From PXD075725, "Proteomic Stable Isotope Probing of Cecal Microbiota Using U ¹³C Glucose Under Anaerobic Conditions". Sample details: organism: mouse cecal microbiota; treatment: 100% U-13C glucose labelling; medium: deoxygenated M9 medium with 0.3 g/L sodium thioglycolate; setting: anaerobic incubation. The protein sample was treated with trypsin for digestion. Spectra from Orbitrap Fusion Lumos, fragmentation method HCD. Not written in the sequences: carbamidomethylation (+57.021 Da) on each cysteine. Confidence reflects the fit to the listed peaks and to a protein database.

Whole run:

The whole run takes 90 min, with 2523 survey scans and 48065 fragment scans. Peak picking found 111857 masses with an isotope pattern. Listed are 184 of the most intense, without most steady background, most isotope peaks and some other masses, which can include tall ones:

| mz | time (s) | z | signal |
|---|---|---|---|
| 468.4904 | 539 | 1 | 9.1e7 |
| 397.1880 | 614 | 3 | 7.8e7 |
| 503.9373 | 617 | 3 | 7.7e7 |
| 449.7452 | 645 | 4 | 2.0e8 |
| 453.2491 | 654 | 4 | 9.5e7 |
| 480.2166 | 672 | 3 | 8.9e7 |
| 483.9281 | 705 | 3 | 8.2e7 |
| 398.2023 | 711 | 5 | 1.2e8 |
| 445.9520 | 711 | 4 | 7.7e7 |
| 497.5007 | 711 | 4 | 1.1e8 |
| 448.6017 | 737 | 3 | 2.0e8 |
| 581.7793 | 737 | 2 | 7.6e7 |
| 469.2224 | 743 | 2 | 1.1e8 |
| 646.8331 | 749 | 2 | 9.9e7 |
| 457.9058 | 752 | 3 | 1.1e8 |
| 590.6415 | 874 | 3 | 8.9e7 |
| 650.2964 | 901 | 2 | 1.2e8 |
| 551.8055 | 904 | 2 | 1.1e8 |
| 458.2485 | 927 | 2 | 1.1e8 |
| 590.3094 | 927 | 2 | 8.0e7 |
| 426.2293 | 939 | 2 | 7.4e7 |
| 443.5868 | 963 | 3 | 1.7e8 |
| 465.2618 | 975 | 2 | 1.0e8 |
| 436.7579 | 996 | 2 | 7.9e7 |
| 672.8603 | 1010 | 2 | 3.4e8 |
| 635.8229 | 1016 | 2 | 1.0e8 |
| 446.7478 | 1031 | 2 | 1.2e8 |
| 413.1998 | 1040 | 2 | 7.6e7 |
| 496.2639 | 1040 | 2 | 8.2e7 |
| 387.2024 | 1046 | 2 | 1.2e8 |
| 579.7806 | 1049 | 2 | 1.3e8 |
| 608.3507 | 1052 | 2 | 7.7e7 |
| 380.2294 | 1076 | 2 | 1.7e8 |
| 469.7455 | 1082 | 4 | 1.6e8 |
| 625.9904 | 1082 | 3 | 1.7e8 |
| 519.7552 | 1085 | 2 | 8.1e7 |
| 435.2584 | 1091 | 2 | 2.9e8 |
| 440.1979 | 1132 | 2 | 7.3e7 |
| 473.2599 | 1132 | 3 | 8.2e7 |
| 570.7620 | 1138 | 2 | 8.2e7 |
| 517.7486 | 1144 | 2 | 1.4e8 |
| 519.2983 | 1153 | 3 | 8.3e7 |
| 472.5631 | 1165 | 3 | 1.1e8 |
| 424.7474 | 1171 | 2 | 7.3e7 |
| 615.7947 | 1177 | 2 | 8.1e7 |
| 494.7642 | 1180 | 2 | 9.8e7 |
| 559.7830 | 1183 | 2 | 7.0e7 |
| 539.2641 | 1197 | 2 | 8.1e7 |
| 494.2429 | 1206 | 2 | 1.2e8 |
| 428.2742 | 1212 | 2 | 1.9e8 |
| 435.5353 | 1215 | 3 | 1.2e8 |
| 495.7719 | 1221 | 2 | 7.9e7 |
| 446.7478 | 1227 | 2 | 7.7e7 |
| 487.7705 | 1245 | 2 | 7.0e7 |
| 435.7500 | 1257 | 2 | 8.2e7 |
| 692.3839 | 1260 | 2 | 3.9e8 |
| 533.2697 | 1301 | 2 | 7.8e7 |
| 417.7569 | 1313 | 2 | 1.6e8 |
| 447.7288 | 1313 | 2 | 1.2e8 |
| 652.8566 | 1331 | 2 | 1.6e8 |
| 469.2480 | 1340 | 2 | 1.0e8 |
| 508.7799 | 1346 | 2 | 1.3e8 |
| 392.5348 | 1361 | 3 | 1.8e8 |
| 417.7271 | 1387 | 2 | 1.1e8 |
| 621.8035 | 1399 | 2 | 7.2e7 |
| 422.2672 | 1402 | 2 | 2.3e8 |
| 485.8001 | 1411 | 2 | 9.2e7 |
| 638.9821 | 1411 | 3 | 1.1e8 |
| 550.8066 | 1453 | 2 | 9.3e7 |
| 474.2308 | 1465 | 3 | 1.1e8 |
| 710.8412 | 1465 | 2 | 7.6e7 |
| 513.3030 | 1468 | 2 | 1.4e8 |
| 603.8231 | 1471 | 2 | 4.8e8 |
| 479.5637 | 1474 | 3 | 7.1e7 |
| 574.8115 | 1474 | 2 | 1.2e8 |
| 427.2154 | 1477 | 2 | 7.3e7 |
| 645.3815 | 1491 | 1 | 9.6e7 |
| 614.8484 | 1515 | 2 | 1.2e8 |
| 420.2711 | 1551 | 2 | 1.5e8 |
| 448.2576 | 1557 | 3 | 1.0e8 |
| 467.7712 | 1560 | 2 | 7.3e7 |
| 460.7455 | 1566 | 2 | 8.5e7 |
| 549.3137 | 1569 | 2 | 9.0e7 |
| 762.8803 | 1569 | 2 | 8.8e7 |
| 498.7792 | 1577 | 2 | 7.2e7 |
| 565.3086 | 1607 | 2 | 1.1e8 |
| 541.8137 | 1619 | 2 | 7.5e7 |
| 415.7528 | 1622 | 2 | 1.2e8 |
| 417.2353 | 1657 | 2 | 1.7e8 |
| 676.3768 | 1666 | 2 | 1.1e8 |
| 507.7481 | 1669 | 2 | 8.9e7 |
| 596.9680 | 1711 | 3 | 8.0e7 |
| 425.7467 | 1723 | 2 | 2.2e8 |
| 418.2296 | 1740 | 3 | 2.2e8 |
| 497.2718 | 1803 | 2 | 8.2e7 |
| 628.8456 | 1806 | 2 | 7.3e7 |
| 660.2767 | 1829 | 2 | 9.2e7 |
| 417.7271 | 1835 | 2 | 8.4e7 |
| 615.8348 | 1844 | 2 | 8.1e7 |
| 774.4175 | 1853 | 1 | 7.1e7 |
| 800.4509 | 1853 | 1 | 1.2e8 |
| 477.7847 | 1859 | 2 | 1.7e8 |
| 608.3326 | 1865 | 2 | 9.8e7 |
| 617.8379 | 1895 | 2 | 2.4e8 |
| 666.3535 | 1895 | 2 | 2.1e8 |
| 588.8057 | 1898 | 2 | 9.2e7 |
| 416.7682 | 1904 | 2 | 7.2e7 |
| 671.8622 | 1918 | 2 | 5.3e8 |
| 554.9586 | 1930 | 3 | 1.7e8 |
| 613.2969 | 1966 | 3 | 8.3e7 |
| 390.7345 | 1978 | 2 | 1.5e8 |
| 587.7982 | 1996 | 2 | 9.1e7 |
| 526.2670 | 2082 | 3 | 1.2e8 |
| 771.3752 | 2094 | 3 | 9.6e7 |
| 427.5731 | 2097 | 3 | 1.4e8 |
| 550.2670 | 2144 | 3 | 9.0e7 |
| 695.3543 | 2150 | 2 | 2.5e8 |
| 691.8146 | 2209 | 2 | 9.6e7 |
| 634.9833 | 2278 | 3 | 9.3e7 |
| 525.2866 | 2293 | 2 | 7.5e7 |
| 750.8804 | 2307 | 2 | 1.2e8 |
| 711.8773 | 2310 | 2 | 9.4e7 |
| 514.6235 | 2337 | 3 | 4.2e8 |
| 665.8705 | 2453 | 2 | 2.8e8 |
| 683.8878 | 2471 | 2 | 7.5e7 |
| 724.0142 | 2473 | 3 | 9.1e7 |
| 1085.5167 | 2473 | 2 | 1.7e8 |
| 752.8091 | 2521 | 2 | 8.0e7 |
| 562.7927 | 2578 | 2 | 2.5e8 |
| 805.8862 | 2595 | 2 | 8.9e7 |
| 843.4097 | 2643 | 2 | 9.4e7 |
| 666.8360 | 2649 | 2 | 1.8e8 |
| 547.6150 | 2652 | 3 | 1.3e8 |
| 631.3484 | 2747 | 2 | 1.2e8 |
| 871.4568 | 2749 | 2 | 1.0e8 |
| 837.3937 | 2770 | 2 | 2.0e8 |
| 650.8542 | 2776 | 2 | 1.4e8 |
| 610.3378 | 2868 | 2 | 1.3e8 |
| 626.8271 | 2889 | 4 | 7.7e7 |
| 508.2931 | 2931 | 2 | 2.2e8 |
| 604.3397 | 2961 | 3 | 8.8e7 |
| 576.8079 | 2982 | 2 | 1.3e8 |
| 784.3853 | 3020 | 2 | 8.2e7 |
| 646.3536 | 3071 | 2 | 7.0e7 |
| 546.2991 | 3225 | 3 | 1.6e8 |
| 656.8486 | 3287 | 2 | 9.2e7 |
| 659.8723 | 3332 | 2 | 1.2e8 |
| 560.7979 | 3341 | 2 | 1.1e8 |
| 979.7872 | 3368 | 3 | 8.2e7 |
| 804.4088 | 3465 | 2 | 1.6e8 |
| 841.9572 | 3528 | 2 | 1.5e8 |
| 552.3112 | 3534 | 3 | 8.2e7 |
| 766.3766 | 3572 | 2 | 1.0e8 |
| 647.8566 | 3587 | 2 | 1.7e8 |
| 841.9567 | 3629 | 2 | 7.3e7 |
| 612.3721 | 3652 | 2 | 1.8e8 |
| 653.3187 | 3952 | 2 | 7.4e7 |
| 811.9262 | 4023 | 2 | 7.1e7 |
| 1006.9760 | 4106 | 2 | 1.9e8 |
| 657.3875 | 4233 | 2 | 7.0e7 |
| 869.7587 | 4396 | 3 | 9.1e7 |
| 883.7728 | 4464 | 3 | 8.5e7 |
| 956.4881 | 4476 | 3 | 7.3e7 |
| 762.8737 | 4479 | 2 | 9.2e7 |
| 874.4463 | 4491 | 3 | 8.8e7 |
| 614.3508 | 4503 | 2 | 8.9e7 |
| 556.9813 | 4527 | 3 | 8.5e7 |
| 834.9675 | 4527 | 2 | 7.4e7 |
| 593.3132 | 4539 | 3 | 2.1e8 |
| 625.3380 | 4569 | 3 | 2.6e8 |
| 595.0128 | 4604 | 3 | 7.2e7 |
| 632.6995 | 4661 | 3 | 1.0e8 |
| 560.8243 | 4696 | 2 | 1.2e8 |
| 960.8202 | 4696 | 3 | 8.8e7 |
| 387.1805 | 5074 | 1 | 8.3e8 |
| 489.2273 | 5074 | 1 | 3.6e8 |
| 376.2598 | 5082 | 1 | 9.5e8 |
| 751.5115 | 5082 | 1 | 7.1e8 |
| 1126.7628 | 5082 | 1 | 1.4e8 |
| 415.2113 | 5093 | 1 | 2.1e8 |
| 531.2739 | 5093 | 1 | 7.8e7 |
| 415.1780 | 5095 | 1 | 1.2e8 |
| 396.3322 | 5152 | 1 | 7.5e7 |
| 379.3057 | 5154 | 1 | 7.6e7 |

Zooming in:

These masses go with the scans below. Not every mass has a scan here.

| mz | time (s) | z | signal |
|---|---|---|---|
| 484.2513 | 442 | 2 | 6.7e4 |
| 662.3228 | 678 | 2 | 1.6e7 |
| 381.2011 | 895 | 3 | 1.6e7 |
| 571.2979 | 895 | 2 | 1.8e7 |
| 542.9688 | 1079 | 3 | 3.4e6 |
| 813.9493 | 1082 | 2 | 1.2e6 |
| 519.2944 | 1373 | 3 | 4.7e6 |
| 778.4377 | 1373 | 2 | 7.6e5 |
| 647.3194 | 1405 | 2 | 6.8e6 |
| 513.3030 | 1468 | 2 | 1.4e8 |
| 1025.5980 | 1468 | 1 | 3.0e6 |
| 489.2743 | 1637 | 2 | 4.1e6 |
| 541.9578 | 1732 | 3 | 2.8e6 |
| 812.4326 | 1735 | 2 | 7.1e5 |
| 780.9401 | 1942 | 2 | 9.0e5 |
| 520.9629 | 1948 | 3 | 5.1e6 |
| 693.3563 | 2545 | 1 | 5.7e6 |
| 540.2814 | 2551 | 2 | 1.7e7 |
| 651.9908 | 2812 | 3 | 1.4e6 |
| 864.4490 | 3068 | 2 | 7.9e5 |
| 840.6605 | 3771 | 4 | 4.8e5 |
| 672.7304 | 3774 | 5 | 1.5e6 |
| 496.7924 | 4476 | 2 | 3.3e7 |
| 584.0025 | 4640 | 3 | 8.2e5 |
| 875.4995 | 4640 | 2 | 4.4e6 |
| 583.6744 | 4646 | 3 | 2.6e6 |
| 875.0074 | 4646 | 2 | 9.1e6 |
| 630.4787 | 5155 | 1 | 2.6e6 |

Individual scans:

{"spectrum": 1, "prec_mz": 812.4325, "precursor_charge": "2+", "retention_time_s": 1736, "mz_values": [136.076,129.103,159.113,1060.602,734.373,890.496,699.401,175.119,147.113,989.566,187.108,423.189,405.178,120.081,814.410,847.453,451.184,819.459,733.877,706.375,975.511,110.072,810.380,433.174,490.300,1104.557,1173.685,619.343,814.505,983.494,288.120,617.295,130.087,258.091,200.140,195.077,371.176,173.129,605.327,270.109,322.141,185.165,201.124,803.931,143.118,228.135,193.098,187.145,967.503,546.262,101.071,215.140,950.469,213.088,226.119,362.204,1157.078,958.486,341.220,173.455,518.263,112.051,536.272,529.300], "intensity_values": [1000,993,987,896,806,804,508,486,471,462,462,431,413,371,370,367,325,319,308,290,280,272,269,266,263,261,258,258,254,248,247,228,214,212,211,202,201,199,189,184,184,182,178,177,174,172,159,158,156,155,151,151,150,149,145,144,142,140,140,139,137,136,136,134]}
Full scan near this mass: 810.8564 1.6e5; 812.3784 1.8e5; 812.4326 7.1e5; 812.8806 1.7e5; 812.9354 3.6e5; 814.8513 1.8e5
Best candidate: ETGYIAVALTDKNTK
Match probability: 0.99
Other candidates: none close
Peak annotations: 147.113 is y1 | 362.204 is y3 | 490.300 is y4 | 605.327 is y5 | 706.375 is y6 | 819.459 is y7 | 890.496 is y8 | 989.566 is y9 | 1060.602 is y10 | 1173.685 is y11 | 288.120 is b3 | 451.184 is b4 | 734.373 is b7 | 129.103 is y1-H2O | 130.087 is y1-NH3 | 213.088 is b2-H2O | 270.109 is b3-H2O | 433.174 is b4-H2O | 546.262 is b5-H2O | 617.295 is b6-H2O | 423.189 is a4 | 187.145 is int(LT-CO) | 215.140 is int(LT) | 322.141 is int(TGY) | 136.076 is immonium Y

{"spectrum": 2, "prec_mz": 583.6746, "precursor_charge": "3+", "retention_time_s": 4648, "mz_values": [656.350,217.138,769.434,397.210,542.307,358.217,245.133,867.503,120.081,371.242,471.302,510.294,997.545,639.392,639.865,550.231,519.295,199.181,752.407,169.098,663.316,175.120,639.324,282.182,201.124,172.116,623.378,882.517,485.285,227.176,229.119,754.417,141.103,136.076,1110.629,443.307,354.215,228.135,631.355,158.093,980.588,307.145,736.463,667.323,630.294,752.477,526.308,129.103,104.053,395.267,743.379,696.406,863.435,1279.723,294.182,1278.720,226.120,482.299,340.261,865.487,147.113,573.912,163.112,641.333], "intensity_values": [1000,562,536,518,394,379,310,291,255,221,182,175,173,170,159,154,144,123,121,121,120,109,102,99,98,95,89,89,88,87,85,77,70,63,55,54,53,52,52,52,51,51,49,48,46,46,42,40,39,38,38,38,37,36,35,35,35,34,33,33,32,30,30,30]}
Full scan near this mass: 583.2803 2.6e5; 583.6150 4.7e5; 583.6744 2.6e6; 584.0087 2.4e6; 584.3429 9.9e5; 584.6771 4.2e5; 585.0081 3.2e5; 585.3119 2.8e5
Best candidate: MIILPAIDILNGNPVR
Match probability: 0.99
Other candidates: none close
Peak annotations: 175.120 is y1 | 371.242 is y3 | 485.285 is y4 | 542.307 is y5 | 656.350 is y6 | 769.434 is y7 | 882.517 is y8 | 997.545 is y9 | 1110.629 is y10 | 1278.720 is y12 | 639.865 is y12++ | 696.406 is y13++ | 245.133 is b2 | 358.217 is b3 | 471.302 is b4 | 639.392 is b6 | 752.477 is b7 | 867.503 is b8 | 980.588 is b9 | 158.093 is y1-NH3 | 354.215 is y3-NH3 | 639.324 is y6-NH3 | 752.407 is y7-NH3 | 865.487 is y8-NH3 | 631.355 is y12-NH3++ | 217.138 is a2 | 443.307 is a4 | 141.103 is int(PA-CO) | 169.098 is int(PA) | 199.181 is int(II-CO) | 201.124 is int(ID-CO) | 227.176 is int(II) | 228.135 is int(LN) | 229.119 is int(ID) | 282.182 is int(LPA) | 340.261 is int(IIL) | 395.267 is int(ILPA) | 397.210 is int(PAID) | 510.294 is int(PAIDI) | 623.378 is int(PAIDIL) | 104.053 is immonium M | 1279.723 is y12 M+1

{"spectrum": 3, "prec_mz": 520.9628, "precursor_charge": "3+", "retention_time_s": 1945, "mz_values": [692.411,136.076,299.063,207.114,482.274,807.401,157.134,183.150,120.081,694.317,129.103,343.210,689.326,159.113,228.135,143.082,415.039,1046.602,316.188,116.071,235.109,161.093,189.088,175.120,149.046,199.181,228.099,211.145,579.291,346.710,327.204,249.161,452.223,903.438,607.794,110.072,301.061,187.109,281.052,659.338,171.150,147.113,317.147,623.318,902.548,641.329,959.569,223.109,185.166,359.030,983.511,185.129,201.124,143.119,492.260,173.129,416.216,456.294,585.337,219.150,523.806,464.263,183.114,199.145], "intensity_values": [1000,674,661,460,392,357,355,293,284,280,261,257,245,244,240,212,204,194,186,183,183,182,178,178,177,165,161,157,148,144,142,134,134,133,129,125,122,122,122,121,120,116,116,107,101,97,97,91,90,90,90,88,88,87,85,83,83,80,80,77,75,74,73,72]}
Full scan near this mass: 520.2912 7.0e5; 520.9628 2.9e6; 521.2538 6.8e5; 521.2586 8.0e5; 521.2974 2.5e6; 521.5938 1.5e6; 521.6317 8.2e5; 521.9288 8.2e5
Best candidate: STGAVVSGPIPLPTHK
Match probability: 0.99
Other candidates: none close
Peak annotations: 147.113 is y1 | 482.274 is y4 | 692.411 is y6 | 346.710 is y6++ | 902.548 is y8 | 959.569 is y9 | 1046.602 is y10 | 523.806 is y10++ | 189.088 is b2 | 317.147 is b4 | 416.216 is b5 | 659.338 is b8 | 129.103 is y1-H2O | 464.263 is y4-H2O | 228.099 is b3-H2O | 641.329 is b8-H2O | 161.093 is a2 | 228.135 is int(GAV) | 327.204 is int(GAVV) | 110.072 is immonium H

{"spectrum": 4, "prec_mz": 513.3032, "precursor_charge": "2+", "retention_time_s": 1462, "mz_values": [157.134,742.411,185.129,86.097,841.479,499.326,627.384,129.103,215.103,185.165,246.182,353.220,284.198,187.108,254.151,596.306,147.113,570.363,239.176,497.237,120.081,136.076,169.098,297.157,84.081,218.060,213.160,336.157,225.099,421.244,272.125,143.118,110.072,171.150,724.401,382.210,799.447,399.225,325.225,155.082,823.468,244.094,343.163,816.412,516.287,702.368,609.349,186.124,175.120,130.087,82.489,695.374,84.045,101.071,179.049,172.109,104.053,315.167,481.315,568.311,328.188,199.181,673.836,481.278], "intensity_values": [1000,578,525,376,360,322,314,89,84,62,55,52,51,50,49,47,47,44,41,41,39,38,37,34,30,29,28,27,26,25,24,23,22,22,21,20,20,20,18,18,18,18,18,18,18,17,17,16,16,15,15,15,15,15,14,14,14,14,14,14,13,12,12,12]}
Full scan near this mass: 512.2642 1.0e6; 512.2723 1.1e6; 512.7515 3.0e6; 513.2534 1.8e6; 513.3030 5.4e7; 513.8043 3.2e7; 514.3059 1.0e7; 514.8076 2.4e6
Best candidate: ALVDGAPGVVK
Match probability: 0.99
Other candidates: none close
Peak annotations: 147.113 is y1 | 246.182 is y2 | 499.326 is y5 | 570.363 is y6 | 627.384 is y7 | 742.411 is y8 | 841.479 is y9 | 421.244 is y9++ | 185.129 is b2 | 284.198 is b3 | 399.225 is b4 | 129.103 is y1-H2O | 130.087 is y1-NH3 | 724.401 is y8-H2O | 823.468 is y9-H2O | 157.134 is a2 | 155.082 is int(PG) | 169.098 is int(AP) | 185.165 is int(LV-CO) | 187.108 is int(VD-CO) | 213.160 is int(LV) | 215.103 is int(VD) | 244.094 is int(DGA) | 254.151 is int(PGV) | 272.125 is int(VDG) | 328.188 is int(LVD) | 343.163 is int(VDGA) | 353.220 is int(PGVV) | 84.081 is immonium K-NH3 | 86.097 is immonium L/I

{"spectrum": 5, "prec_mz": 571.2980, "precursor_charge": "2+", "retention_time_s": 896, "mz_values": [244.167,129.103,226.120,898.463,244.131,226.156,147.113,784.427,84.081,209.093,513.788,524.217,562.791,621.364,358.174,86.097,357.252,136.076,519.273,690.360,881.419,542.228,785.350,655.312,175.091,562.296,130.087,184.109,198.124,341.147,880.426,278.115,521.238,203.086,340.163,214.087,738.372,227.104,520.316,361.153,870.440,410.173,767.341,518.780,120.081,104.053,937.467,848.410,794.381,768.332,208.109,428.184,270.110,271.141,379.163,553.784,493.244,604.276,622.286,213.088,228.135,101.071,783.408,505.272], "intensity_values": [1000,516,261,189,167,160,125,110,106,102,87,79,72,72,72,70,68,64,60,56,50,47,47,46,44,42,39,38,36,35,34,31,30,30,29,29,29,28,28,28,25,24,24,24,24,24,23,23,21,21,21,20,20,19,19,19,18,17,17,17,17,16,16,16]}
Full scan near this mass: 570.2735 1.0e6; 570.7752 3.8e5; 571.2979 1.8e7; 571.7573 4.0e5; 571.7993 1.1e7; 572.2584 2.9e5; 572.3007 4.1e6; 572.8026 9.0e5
Best candidate: DKNYTYIPK
Match probability: 0.99
Other candidates: none close
Peak annotations: 147.113 is y1 | 244.167 is y2 | 357.252 is y3 | 520.316 is y4 | 621.364 is y5 | 784.427 is y6 | 898.463 is y7 | 513.788 is y8++ | 244.131 is b2 | 358.174 is b3 | 521.238 is b4 | 622.286 is b5 | 785.350 is b6 | 129.103 is y1-H2O | 130.087 is y1-NH3 | 226.156 is y2-H2O | 505.272 is y8-NH3++ | 226.120 is b2-H2O | 227.104 is b2-NH3 | 340.163 is b3-H2O | 341.147 is b3-NH3 | 604.276 is b5-H2O | 767.341 is b6-H2O | 880.426 is b7-H2O | 493.244 is a4 | 562.296 is precursor-H2O++ | 562.791 is precursor-NH3++ | 278.115 is int(NY) | 361.153 is int(NYT-H2O) | 379.163 is int(NYT) | 410.173 is int(YTY-H2O) | 428.184 is int(YTY) | 542.228 is int(NYTY) | 84.081 is immonium K-NH3 | 86.097 is immonium L/I | 136.076 is immonium Y

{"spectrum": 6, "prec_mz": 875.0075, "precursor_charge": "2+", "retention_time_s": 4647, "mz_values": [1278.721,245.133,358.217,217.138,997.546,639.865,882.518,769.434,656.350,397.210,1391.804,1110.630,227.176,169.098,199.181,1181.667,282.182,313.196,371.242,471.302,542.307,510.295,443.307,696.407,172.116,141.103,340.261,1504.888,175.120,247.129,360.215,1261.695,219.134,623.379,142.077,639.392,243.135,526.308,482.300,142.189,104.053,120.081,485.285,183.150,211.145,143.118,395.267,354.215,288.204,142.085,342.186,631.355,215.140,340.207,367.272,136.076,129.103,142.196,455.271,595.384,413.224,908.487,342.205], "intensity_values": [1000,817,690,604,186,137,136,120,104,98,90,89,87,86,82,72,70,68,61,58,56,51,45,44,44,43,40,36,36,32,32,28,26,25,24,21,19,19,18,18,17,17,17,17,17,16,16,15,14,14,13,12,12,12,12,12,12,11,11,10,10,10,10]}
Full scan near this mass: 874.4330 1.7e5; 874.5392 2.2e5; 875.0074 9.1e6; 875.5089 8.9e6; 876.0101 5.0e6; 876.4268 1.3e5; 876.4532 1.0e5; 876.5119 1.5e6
The same neutral mass as scan 2, at another charge and at about the same time. The peaks in common include scan 2's y6, y7, y8, y9, y10, y12, y12++ and y13++.
Best candidate: MIILPAIDILNGNPVR
Match probability: 0.99
Other candidates: none close
Peak annotations: 175.120 is y1 | 371.242 is y3 | 485.285 is y4 | 542.307 is y5 | 656.350 is y6 | 769.434 is y7 | 882.518 is y8 | 997.546 is y9 | 1110.630 is y10 | 1181.667 is y11 | 1278.721 is y12 | 639.865 is y12++ | 1391.804 is y13 | 696.407 is y13++ | 1504.888 is y14 | 245.133 is b2 | 358.217 is b3 | 471.302 is b4 | 639.392 is b6 | 354.215 is y3-NH3 | 1261.695 is y12-NH3 | 631.355 is y12-NH3++ | 340.207 is b3-H2O | 217.138 is a2 | 443.307 is a4 | 141.103 is int(PA-CO) | 169.098 is int(PA) | 183.150 is int(LP-CO) | 199.181 is int(II-CO) | 211.145 is int(LP) | 227.176 is int(II) | 282.182 is int(LPA) | 340.261 is int(IIL) | 342.205 is int(IDI) | 395.267 is int(ILPA) | 397.210 is int(PAID) | 510.295 is int(PAIDI) | 623.379 is int(PAIDIL) | 104.053 is immonium M

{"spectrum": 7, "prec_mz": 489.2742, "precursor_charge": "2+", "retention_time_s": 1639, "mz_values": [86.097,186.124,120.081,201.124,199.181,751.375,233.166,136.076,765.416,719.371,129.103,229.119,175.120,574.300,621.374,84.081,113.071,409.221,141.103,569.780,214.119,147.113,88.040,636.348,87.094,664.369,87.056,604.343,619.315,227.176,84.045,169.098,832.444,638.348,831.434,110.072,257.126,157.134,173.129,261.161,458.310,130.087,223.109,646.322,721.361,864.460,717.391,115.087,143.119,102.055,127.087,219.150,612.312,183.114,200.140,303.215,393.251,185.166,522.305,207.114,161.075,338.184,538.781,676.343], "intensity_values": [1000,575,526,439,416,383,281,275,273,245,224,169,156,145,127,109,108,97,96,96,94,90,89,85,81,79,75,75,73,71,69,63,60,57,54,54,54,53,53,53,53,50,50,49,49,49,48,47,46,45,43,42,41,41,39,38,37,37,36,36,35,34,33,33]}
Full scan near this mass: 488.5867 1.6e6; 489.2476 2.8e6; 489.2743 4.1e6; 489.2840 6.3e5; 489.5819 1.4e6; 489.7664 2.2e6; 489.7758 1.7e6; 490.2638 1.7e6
Best candidate: LIDNIAYR
Match probability: 0.99
Other candidates: none close
Peak annotations: 175.120 is y1 | 338.184 is y2 | 409.221 is y3 | 522.305 is y4 | 636.348 is y5 | 751.375 is y6 | 864.460 is y7 | 227.176 is b2 | 199.181 is a2 | 86.097 is immonium L/I | 87.056 is immonium N | 88.040 is immonium D | 136.076 is immonium Y

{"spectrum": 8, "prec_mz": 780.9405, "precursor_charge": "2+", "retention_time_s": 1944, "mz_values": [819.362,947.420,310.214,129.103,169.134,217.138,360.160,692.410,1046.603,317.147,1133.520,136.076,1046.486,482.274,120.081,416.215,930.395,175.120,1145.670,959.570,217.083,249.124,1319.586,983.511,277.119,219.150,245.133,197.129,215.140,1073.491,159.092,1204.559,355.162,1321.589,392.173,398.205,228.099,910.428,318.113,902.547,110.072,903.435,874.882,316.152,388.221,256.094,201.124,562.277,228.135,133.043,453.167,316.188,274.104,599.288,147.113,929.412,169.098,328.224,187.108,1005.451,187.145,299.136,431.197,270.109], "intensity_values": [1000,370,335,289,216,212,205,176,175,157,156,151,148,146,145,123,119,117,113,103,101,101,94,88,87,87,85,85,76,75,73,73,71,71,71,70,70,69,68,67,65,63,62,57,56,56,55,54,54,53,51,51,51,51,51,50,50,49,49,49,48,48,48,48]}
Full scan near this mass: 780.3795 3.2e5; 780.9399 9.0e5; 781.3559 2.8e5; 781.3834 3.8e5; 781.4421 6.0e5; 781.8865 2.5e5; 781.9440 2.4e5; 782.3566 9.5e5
Same neutral mass as scan 3, at another charge and at about the same time. Shared peaks include that scan's b4, b5, y1, y4, y6, y8, y9 and y10.
Best candidate: STGAVVSGPIPLPTHK
Match probability: 0.99
Other candidates: none close
Peak annotations: 147.113 is y1 | 482.274 is y4 | 692.410 is y6 | 902.547 is y8 | 959.570 is y9 | 1046.603 is y10 | 1145.670 is y11 | 317.147 is b4 | 416.215 is b5 | 129.103 is y1-H2O | 228.099 is b3-H2O | 299.136 is b4-H2O | 398.205 is b5-H2O | 388.221 is a5 | 110.072 is immonium H

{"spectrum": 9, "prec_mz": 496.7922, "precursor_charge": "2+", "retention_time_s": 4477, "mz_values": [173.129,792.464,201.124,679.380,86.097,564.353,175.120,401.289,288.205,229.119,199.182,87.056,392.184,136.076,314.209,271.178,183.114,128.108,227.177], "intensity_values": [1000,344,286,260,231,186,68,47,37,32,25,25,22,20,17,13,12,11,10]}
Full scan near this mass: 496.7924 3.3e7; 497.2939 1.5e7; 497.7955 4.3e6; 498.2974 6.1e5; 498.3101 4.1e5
Best candidate: SLLDYLIR
Match probability: 0.99
Other candidates: none close
Peak annotations: 175.120 is y1 | 288.205 is y2 | 401.289 is y3 | 564.353 is y4 | 679.380 is y5 | 792.464 is y6 | 201.124 is b2 | 314.209 is b3 | 271.178 is y2-NH3 | 183.114 is b2-H2O | 173.129 is a2 | 199.182 is int(LL-CO) | 227.177 is int(LL) | 229.119 is int(LD) | 392.184 is int(LDY) | 86.097 is immonium L/I | 136.076 is immonium Y

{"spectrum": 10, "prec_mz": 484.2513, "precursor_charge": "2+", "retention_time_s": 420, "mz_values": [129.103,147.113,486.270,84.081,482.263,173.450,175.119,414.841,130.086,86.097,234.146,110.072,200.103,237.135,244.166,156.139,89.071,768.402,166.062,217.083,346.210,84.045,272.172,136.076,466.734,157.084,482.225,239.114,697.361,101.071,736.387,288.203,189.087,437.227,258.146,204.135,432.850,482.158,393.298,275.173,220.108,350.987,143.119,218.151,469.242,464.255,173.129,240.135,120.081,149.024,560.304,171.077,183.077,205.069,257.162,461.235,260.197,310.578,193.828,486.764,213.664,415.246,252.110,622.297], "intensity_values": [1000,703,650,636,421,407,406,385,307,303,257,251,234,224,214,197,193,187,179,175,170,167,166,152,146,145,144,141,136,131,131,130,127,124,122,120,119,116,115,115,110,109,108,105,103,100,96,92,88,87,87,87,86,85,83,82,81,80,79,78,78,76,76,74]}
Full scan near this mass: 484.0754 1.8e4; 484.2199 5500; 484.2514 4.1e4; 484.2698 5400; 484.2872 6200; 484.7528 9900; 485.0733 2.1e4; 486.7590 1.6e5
Best candidate: AQAHVDAGAK
Match probability: 0.99
Other candidates: none close
Peak annotations: 147.113 is y1 | 218.151 is y2 | 275.173 is y3 | 346.210 is y4 | 461.235 is y5 | 560.304 is y6 | 697.361 is y7 | 768.402 is y8 | 200.103 is b2 | 622.297 is b6 | 129.103 is y1-H2O | 130.086 is y1-NH3 | 257.162 is y3-H2O | 258.146 is y3-NH3 | 183.077 is b2-NH3 | 84.045 is immonium Q-NH3 | 84.081 is immonium K-NH3 | 101.071 is immonium Q | 110.072 is immonium H

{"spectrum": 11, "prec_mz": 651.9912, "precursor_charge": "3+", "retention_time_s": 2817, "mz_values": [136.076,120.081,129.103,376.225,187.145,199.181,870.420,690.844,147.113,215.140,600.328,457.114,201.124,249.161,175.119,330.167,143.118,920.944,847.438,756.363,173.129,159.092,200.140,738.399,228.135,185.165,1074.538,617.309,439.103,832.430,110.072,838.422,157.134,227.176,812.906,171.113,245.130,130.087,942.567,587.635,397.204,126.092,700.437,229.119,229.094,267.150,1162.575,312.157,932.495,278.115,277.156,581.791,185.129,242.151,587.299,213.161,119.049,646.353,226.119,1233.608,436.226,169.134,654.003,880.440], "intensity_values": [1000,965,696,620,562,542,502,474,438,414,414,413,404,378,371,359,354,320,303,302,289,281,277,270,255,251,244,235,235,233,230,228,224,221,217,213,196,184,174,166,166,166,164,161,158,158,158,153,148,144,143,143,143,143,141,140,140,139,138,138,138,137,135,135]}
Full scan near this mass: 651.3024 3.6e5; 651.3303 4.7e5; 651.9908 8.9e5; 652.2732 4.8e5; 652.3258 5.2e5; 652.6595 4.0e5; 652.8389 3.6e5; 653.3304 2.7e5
Best candidate: ITDLMFAGTDEDLRQTK
Match probability: 0.99
Other candidates: none close
Peak annotations: 147.113 is y1 | 376.225 is y3 | 1162.575 is y10 | 581.791 is y10++ | 1233.608 is y11 | 617.309 is y11++ | 690.844 is y12++ | 756.363 is y13++ | 812.906 is y14++ | 870.420 is y15++ | 920.944 is y16++ | 215.140 is b2 | 330.167 is b3 | 129.103 is y1-H2O | 130.087 is y1-NH3 | 312.157 is b3-H2O | 187.145 is a2 | 120.081 is immonium F

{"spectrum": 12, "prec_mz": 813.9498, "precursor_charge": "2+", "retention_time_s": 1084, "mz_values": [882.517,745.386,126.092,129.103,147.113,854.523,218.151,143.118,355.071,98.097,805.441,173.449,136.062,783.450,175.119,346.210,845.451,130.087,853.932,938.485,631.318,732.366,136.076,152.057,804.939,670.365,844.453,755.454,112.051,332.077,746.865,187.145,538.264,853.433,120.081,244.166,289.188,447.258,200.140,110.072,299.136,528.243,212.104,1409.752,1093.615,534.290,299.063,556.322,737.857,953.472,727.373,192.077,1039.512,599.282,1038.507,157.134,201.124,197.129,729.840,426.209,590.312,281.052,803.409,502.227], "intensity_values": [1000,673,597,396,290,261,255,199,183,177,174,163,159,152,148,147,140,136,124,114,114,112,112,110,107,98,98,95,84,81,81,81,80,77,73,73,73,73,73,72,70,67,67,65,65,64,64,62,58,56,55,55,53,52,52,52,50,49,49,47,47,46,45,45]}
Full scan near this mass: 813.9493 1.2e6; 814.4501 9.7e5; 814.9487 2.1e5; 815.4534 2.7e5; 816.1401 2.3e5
Best candidate: SRAAAVNIVPNSTGAAK
Match probability: 0.99
Other candidates: none close
Peak annotations: 147.113 is y1 | 218.151 is y2 | 289.188 is y3 | 346.210 is y4 | 447.258 is y5 | 534.290 is y6 | 745.386 is y8 | 844.453 is y9 | 556.322 is b6 | 670.365 is b7 | 783.450 is b8 | 882.517 is b9 | 1093.615 is b11 | 1409.752 is b15 | 129.103 is y1-H2O | 130.087 is y1-NH3 | 200.140 is y2-H2O | 201.124 is y2-NH3 | 727.373 is y8-H2O | 755.454 is a8 | 854.523 is a9 | 804.939 is precursor-H2O++ | 805.441 is precursor-NH3++ | 197.129 is int(VP) | 212.104 is int(PN) | 299.136 is int(PNS) | 528.243 is int(PNSTGA)

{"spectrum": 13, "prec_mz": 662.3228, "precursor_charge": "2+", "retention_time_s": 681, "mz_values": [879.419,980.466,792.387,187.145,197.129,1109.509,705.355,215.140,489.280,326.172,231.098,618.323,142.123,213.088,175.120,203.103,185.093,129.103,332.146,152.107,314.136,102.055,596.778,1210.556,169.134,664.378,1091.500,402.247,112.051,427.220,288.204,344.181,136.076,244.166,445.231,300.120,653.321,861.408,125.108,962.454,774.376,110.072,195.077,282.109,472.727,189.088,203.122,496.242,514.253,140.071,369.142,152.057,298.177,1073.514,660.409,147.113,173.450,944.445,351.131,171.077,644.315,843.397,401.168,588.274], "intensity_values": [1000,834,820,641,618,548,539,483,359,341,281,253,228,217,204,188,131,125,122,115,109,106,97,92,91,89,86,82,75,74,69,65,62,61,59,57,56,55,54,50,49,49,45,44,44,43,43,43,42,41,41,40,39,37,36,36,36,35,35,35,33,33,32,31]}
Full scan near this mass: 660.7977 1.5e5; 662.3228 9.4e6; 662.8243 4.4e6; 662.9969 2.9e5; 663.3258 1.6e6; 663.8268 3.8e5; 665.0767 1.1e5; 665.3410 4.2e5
Best candidate: LTETSSSESNIR
Match probability: 0.99
Other candidates: none close
Peak annotations: 175.120 is y1 | 288.204 is y2 | 402.247 is y3 | 489.280 is y4 | 618.323 is y5 | 705.355 is y6 | 792.387 is y7 | 879.419 is y8 | 980.466 is y9 | 1109.509 is y10 | 1210.556 is y11 | 215.140 is b2 | 344.181 is b3 | 445.231 is b4 | 774.376 is y7-H2O | 861.408 is y8-H2O | 962.454 is y9-H2O | 1091.500 is y10-H2O | 596.778 is y11-H2O++ | 197.129 is b2-H2O | 326.172 is b3-H2O | 427.220 is b4-H2O | 514.253 is b5-H2O | 187.145 is a2 | 653.321 is precursor-H2O++ | 171.077 is int(TS-H2O) | 189.088 is int(TS) | 203.103 is int(TE-CO) | 213.088 is int(TE-H2O) | 231.098 is int(TE) | 314.136 is int(TET-H2O) | 332.146 is int(TET) | 102.055 is immonium E

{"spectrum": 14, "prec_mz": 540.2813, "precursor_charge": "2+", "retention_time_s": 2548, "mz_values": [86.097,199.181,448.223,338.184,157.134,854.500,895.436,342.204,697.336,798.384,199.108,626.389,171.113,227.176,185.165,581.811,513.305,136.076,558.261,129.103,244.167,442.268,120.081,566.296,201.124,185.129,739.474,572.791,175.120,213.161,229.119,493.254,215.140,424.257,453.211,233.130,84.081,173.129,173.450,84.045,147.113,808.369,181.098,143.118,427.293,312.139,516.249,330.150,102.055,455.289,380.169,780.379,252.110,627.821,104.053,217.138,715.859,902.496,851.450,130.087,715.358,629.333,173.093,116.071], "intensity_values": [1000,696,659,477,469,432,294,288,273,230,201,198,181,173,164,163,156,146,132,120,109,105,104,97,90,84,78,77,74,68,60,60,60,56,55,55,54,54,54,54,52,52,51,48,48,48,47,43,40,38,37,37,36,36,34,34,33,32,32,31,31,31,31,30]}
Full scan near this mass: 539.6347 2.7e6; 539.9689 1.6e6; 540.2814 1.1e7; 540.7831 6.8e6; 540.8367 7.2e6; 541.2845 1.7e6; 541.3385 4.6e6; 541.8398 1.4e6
Best candidate: AIPTMLDYR
Match probability: 0.99
Other candidates: none close
Peak annotations: 175.120 is y1 | 338.184 is y2 | 453.211 is y3 | 566.296 is y4 | 697.336 is y5 | 798.384 is y6 | 895.436 is y7 | 448.223 is y7++ | 185.129 is b2 | 780.379 is y6-H2O | 157.134 is a2 | 171.113 is int(PT-CO) | 181.098 is int(PT-H2O) | 199.108 is int(PT) | 201.124 is int(LD-CO) | 229.119 is int(LD) | 312.139 is int(PTM-H2O) | 330.150 is int(PTM) | 558.261 is int(PTMLD) | 86.097 is immonium L/I | 104.053 is immonium M | 136.076 is immonium Y

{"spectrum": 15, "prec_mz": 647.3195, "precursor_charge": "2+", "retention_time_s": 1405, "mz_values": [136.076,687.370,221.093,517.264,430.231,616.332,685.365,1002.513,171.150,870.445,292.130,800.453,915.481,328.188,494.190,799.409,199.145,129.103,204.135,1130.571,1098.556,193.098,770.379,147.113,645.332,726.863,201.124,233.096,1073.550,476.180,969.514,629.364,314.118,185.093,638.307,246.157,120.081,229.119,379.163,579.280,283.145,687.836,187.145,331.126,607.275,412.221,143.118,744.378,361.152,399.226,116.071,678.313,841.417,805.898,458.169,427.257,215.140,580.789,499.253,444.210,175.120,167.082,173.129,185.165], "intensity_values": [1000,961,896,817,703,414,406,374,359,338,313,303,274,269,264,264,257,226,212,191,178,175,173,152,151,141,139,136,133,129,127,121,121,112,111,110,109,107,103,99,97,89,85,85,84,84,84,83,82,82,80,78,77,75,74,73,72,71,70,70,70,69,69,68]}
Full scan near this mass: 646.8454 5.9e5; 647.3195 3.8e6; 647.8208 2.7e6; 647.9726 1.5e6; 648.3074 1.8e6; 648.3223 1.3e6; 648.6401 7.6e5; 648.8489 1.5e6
Best candidate: YGASDIAVSPEGK
Match probability: 0.99
Other candidates: none close
Peak annotations: 147.113 is y1 | 204.135 is y2 | 430.231 is y4 | 517.264 is y5 | 616.332 is y6 | 687.370 is y7 | 800.453 is y8 | 915.481 is y9 | 1002.513 is y10 | 1073.550 is y11 | 1130.571 is y12 | 221.093 is b2 | 292.130 is b3 | 379.163 is b4 | 494.190 is b5 | 607.275 is b6 | 678.313 is b7 | 129.103 is y1-H2O | 412.221 is y4-H2O | 499.253 is y5-H2O | 361.152 is b4-H2O | 476.180 is b5-H2O | 193.098 is a2 | 579.280 is a6 | 167.082 is int(SP-H2O) | 185.093 is int(SP) | 201.124 is int(DI-CO) | 229.119 is int(DI) | 331.126 is int(GASD) | 399.226 is int(DIAV) | 136.076 is immonium Y

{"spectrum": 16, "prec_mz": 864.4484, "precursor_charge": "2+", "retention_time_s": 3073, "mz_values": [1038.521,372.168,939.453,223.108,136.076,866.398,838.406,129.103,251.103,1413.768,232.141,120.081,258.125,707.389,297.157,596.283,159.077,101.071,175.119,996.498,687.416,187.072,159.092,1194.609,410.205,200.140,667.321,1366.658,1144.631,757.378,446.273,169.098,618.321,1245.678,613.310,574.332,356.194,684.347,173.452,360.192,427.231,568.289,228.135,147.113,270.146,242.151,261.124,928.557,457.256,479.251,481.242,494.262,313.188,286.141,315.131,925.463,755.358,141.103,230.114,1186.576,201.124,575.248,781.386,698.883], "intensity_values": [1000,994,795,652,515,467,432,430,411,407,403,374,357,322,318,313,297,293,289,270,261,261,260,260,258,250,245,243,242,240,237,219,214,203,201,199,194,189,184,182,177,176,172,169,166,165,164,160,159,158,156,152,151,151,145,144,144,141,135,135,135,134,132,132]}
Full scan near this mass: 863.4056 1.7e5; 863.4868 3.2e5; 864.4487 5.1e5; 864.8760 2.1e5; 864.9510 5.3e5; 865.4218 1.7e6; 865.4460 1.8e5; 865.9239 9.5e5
Best candidate: DAQPATSEQILQGITR
Match probability: 0.99
Other candidates: none close
Peak annotations: 175.119 is y1 | 446.273 is y4 | 574.332 is y5 | 687.416 is y6 | 928.557 is y8 | 1144.631 is y10 | 1245.678 is y11 | 1413.768 is y13 | 707.389 is y13++ | 187.072 is b2 | 315.131 is b3 | 698.883 is y13-NH3++ | 159.077 is a2 | 101.071 is immonium Q
Probable second peptide in the scan: SYLGDGVVTGYGTIDGR, 2+, precursor 865.42. Ions: 232.141 is y2 | 251.103 is b2 | 618.321 is y6 | 781.386 is y7 | 838.406 is y8 | 939.453 is y9 | 1038.521 is y10 | 1194.609 is y12 | 1366.658 is y14

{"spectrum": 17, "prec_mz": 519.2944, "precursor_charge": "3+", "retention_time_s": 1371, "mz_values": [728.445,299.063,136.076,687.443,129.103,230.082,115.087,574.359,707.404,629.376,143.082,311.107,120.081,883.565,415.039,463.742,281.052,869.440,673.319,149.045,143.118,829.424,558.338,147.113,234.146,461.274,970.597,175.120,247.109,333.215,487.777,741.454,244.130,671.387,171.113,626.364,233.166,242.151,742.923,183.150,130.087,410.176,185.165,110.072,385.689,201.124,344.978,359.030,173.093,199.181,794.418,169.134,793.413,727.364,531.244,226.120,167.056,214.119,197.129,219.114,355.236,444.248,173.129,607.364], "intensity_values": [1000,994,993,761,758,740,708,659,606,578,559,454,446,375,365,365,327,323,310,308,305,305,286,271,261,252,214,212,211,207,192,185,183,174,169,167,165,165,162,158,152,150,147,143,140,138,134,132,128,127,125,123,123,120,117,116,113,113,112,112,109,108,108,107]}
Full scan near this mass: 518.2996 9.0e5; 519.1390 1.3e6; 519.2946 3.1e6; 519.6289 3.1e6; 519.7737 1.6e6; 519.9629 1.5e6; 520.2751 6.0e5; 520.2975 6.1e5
Best candidate: AAAEDKSPVILQVSK
Match probability: 0.99
Other candidates: none close
Peak annotations: 147.113 is y1 | 234.146 is y2 | 333.215 is y3 | 461.274 is y4 | 574.359 is y5 | 687.443 is y6 | 883.565 is y8 | 970.597 is y9 | 607.364 is y11++ | 707.404 is y13++ | 742.923 is y14++ | 143.082 is b2 | 214.119 is b3 | 673.319 is b7 | 385.689 is b8++ | 869.440 is b9 | 129.103 is y1-H2O | 130.087 is y1-NH3 | 444.248 is y4-NH3 | 115.087 is a2 | 355.236 is int(ILQ)

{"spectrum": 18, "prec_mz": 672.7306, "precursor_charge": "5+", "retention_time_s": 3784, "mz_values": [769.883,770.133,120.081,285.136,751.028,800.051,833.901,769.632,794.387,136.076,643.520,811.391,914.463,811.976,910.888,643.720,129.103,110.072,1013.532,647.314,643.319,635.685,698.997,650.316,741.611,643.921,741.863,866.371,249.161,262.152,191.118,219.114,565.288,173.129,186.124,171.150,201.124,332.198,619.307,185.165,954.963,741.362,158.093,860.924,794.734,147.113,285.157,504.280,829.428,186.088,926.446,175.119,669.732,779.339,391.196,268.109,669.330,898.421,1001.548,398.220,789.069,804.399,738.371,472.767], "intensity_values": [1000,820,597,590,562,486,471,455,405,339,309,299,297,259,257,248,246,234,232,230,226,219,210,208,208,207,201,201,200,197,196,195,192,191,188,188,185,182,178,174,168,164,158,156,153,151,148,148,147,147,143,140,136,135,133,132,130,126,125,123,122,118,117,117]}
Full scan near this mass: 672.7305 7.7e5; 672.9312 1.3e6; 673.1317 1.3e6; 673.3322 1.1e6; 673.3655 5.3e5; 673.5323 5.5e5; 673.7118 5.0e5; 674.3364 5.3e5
Best candidate: FHIFGDRVDNIHLEPGRDYVLSCDLESR
Match probability: 0.90
Other candidates: none close
Peak annotations: 175.119 is y1 | 262.152 is y2 | 391.196 is y3 | 504.280 is y4 | 619.307 is y5 | 779.339 is y6 | 866.371 is y7 | 833.901 is y14++ | 898.421 is y15++ | 954.963 is y16++ | 643.319 is y27^5 | 285.136 is b2 | 398.220 is b3 | 565.288 is b14+++ | 158.093 is y1-NH3 | 669.330 is precursor-NH3^5 | 110.072 is immonium H | 120.081 is immonium F | 136.076 is immonium Y | 643.520 is y27^5 M+1 | 643.720 is y27^5 M+2 | 643.921 is y27^5 M+3

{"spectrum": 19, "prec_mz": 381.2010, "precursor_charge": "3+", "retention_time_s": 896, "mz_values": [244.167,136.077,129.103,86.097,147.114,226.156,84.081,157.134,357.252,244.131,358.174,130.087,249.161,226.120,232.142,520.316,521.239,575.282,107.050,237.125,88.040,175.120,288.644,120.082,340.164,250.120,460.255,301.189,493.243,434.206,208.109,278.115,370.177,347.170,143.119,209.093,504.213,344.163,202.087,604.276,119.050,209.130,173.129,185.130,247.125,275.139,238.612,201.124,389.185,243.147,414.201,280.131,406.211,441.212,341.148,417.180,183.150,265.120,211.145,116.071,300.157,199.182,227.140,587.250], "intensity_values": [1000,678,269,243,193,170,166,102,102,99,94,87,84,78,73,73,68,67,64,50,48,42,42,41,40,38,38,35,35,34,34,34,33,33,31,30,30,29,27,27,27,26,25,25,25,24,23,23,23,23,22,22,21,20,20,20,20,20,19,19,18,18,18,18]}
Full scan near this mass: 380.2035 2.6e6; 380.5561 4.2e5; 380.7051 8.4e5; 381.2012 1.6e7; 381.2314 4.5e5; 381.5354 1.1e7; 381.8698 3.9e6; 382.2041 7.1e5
The same neutral mass as scan 5, at another charge and at about the same time. Shared peaks include scan 5's b2, b3, b4, y1, y2, y3 and y4.
Best candidate: DKNYTYIPK
Match probability: 0.99
Other candidates: none close
Peak annotations: 147.114 is y1 | 244.167 is y2 | 357.252 is y3 | 520.316 is y4 | 244.131 is b2 | 358.174 is b3 | 521.239 is b4 | 129.103 is y1-H2O | 130.087 is y1-NH3 | 226.156 is y2-H2O | 227.140 is y2-NH3 | 226.120 is b2-H2O | 340.164 is b3-H2O | 341.148 is b3-NH3 | 504.213 is b4-NH3 | 604.276 is b5-H2O | 441.212 is b7-NH3++ | 88.040 is a1 | 493.243 is a4 | 183.150 is int(IP-CO) | 211.145 is int(IP) | 237.125 is int(YT-CO) | 243.147 is int(KN) | 250.120 is int(NY-CO) | 265.120 is int(YT) | 278.115 is int(NY) | 406.211 is int(KNY) | 84.081 is immonium K-NH3 | 86.097 is immonium L/I | 136.077 is immonium Y

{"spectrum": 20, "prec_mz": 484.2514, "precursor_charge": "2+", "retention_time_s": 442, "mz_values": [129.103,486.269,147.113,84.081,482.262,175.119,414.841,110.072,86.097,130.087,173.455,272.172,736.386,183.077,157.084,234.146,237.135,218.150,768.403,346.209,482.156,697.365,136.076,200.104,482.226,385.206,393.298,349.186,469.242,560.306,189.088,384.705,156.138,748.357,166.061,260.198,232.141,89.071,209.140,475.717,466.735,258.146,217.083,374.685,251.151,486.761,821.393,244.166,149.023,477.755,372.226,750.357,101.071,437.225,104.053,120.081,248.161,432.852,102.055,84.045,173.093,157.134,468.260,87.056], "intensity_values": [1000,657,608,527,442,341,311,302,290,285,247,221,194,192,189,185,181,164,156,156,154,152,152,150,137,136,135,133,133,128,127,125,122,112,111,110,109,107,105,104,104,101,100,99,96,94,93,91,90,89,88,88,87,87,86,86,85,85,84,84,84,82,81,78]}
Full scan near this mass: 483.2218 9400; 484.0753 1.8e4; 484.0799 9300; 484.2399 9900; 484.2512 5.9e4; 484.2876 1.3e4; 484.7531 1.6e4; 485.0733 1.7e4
The same precursor as scan 10 and at about the same time. Shared peaks include that scan's b2, y1, y2, y4, y6, y7 and y8.
Best candidate: AQAHVDAGAK
Match probability: 0.99
Other candidates: none close
Peak annotations: 147.113 is y1 | 218.150 is y2 | 346.209 is y4 | 560.306 is y6 | 697.365 is y7 | 349.186 is y7++ | 768.403 is y8 | 384.705 is y8++ | 200.104 is b2 | 750.357 is b8 | 821.393 is b9 | 129.103 is y1-H2O | 130.087 is y1-NH3 | 258.146 is y3-NH3 | 183.077 is b2-NH3 | 84.045 is immonium Q-NH3 | 84.081 is immonium K-NH3 | 101.071 is immonium Q | 110.072 is immonium H

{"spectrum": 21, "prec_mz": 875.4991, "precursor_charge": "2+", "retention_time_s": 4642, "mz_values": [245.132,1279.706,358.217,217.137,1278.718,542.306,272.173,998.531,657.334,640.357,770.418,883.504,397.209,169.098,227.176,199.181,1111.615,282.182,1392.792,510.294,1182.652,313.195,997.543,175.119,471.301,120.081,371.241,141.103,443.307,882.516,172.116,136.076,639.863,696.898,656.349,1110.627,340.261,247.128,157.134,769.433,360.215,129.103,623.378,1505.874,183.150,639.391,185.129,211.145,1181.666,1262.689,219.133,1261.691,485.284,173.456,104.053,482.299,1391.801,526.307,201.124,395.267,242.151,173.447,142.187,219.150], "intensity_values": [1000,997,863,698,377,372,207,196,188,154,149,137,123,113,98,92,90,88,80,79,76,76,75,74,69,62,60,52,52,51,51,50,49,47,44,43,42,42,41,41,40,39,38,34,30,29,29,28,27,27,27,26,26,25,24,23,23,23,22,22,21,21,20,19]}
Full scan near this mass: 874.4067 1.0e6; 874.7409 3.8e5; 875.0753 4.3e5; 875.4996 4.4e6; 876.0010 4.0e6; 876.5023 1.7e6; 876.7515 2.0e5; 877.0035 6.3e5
Compared with scan 2, the neutral mass is about 0.98 Da heavier. The peaks in common include that scan's b2, b3, b4, b6, y1, y3, y4 and y5. Moved by the same mass: that scan's y6 to 657.334, y7 to 770.418, y8 to 883.504, y9 to 998.531, y10 to 1111.615.
Best candidate: MIILPAIDILN(deam)GNPVR
Match probability: 0.98
Other candidates: none close
Peak annotations: 175.119 is y1 | 371.241 is y3 | 485.284 is y4 | 542.306 is y5 | 657.334 is y6 | 770.418 is y7 | 883.504 is y8 | 998.531 is y9 | 1111.615 is y10 | 1182.652 is y11 | 1279.706 is y12 | 640.357 is y12++ | 1392.792 is y13 | 696.898 is y13++ | 1505.874 is y14 | 245.132 is b2 | 358.217 is b3 | 471.301 is b4 | 639.391 is b6 | 1261.691 is y12-H2O | 1262.689 is y12-NH3 | 217.137 is a2 | 443.307 is a4 | 141.103 is int(PA-CO) | 157.134 is int(AI-CO) | 169.098 is int(PA) | 183.150 is int(LP-CO) | 185.129 is int(AI) | 199.181 is int(II-CO) | 211.145 is int(LP) | 227.176 is int(II) | 282.182 is int(LPA) | 340.261 is int(IIL) | 395.267 is int(ILPA) | 397.209 is int(PAID) | 510.294 is int(PAIDI) | 623.378 is int(PAIDIL) | 104.053 is immonium M

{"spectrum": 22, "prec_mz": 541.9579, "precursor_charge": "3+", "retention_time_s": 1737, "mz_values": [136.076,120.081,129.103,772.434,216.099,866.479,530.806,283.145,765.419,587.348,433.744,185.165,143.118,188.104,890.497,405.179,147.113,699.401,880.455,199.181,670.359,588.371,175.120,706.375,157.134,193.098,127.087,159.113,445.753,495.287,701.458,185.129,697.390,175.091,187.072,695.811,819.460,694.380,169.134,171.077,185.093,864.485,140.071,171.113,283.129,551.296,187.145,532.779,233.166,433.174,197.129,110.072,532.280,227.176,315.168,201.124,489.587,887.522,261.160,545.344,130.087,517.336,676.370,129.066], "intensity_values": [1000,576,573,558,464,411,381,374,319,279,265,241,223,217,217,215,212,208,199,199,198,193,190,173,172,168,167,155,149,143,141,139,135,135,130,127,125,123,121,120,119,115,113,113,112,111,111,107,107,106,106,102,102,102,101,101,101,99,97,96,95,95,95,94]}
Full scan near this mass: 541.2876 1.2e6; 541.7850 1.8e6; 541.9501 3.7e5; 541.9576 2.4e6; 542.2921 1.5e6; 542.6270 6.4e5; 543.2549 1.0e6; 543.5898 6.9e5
The same neutral mass as scan 1, in a different charge state and at about the same time. The peaks in common include that scan's y1, y6, y7 and y8.
Best candidate: ETGYIAVALTDKNTK
Match probability: 0.99
Other candidates: none close
Peak annotations: 147.113 is y1 | 706.375 is y6 | 819.460 is y7 | 890.497 is y8 | 445.753 is y8++ | 495.287 is y9++ | 530.806 is y10++ | 587.348 is y11++ | 697.390 is y13++ | 129.103 is y1-H2O | 130.087 is y1-NH3 | 433.174 is b4-H2O | 136.076 is immonium Y

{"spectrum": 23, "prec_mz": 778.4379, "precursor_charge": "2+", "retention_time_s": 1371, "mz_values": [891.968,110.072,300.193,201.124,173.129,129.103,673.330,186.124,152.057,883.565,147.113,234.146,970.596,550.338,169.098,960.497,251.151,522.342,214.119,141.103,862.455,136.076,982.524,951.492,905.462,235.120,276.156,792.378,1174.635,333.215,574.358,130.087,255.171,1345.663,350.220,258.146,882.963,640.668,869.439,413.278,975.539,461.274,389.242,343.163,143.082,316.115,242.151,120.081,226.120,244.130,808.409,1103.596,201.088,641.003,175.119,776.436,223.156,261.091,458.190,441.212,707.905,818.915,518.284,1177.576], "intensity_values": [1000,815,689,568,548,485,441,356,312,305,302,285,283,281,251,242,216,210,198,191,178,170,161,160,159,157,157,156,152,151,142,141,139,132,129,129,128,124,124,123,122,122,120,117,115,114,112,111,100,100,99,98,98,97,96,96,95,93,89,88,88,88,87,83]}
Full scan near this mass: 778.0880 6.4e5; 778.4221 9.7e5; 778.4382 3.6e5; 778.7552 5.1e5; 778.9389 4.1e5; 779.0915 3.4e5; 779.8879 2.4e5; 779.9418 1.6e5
Same neutral mass as scan 17, in a different charge state and at about the same time. Shared peaks include scan 17's b9, y1, y2, y3, y4, y5, y8 and y9.
Best candidate: AAAEDKSPVILQVSK
Match probability: 0.99
Other candidates: none close
Peak annotations: 147.113 is y1 | 234.146 is y2 | 333.215 is y3 | 461.274 is y4 | 574.358 is y5 | 883.565 is y8 | 970.596 is y9 | 143.082 is b2 | 214.119 is b3 | 343.163 is b4 | 458.190 is b5 | 869.439 is b9 | 982.524 is b10 | 129.103 is y1-H2O | 130.087 is y1-NH3 | 186.124 is a3 | 316.115 is int(AED)

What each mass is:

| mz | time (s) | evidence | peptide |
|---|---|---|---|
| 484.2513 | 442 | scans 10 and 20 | AQAHVDAGAK |
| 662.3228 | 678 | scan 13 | LTETSSSESNIR |
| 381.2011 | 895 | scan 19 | DKNYTYIPK |
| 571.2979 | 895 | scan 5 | DKNYTYIPK |
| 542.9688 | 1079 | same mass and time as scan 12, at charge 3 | SRAAAVNIVPNSTGAAK |
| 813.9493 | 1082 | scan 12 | SRAAAVNIVPNSTGAAK |
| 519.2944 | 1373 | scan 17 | AAAEDKSPVILQVSK |
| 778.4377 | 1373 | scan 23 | AAAEDKSPVILQVSK |
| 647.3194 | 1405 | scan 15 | YGASDIAVSPEGK |
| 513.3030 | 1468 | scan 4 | ALVDGAPGVVK |
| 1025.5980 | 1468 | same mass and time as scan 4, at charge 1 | ALVDGAPGVVK |
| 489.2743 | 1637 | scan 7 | LIDNIAYR |
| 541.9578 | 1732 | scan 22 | ETGYIAVALTDKNTK |
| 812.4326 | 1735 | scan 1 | ETGYIAVALTDKNTK |
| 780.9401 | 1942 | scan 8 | STGAVVSGPIPLPTHK |
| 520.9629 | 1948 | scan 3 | STGAVVSGPIPLPTHK |
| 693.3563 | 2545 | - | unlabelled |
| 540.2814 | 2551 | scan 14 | AIPTMLDYR |
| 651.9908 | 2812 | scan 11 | ITDLMFAGTDEDLRQTK |
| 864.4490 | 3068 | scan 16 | DAQPATSEQILQGITR |
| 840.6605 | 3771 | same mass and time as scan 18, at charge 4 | FHIFGDRVDNIHLEPGRDYVLSCDLESR |
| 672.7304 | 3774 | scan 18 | FHIFGDRVDNIHLEPGRDYVLSCDLESR |
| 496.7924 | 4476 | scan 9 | SLLDYLIR |
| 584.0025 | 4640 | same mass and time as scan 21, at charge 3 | MIILPAIDILN(deam)GNPVR |
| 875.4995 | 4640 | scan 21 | MIILPAIDILN(deam)GNPVR |
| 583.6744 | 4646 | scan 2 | MIILPAIDILNGNPVR |
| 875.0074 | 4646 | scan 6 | MIILPAIDILNGNPVR |
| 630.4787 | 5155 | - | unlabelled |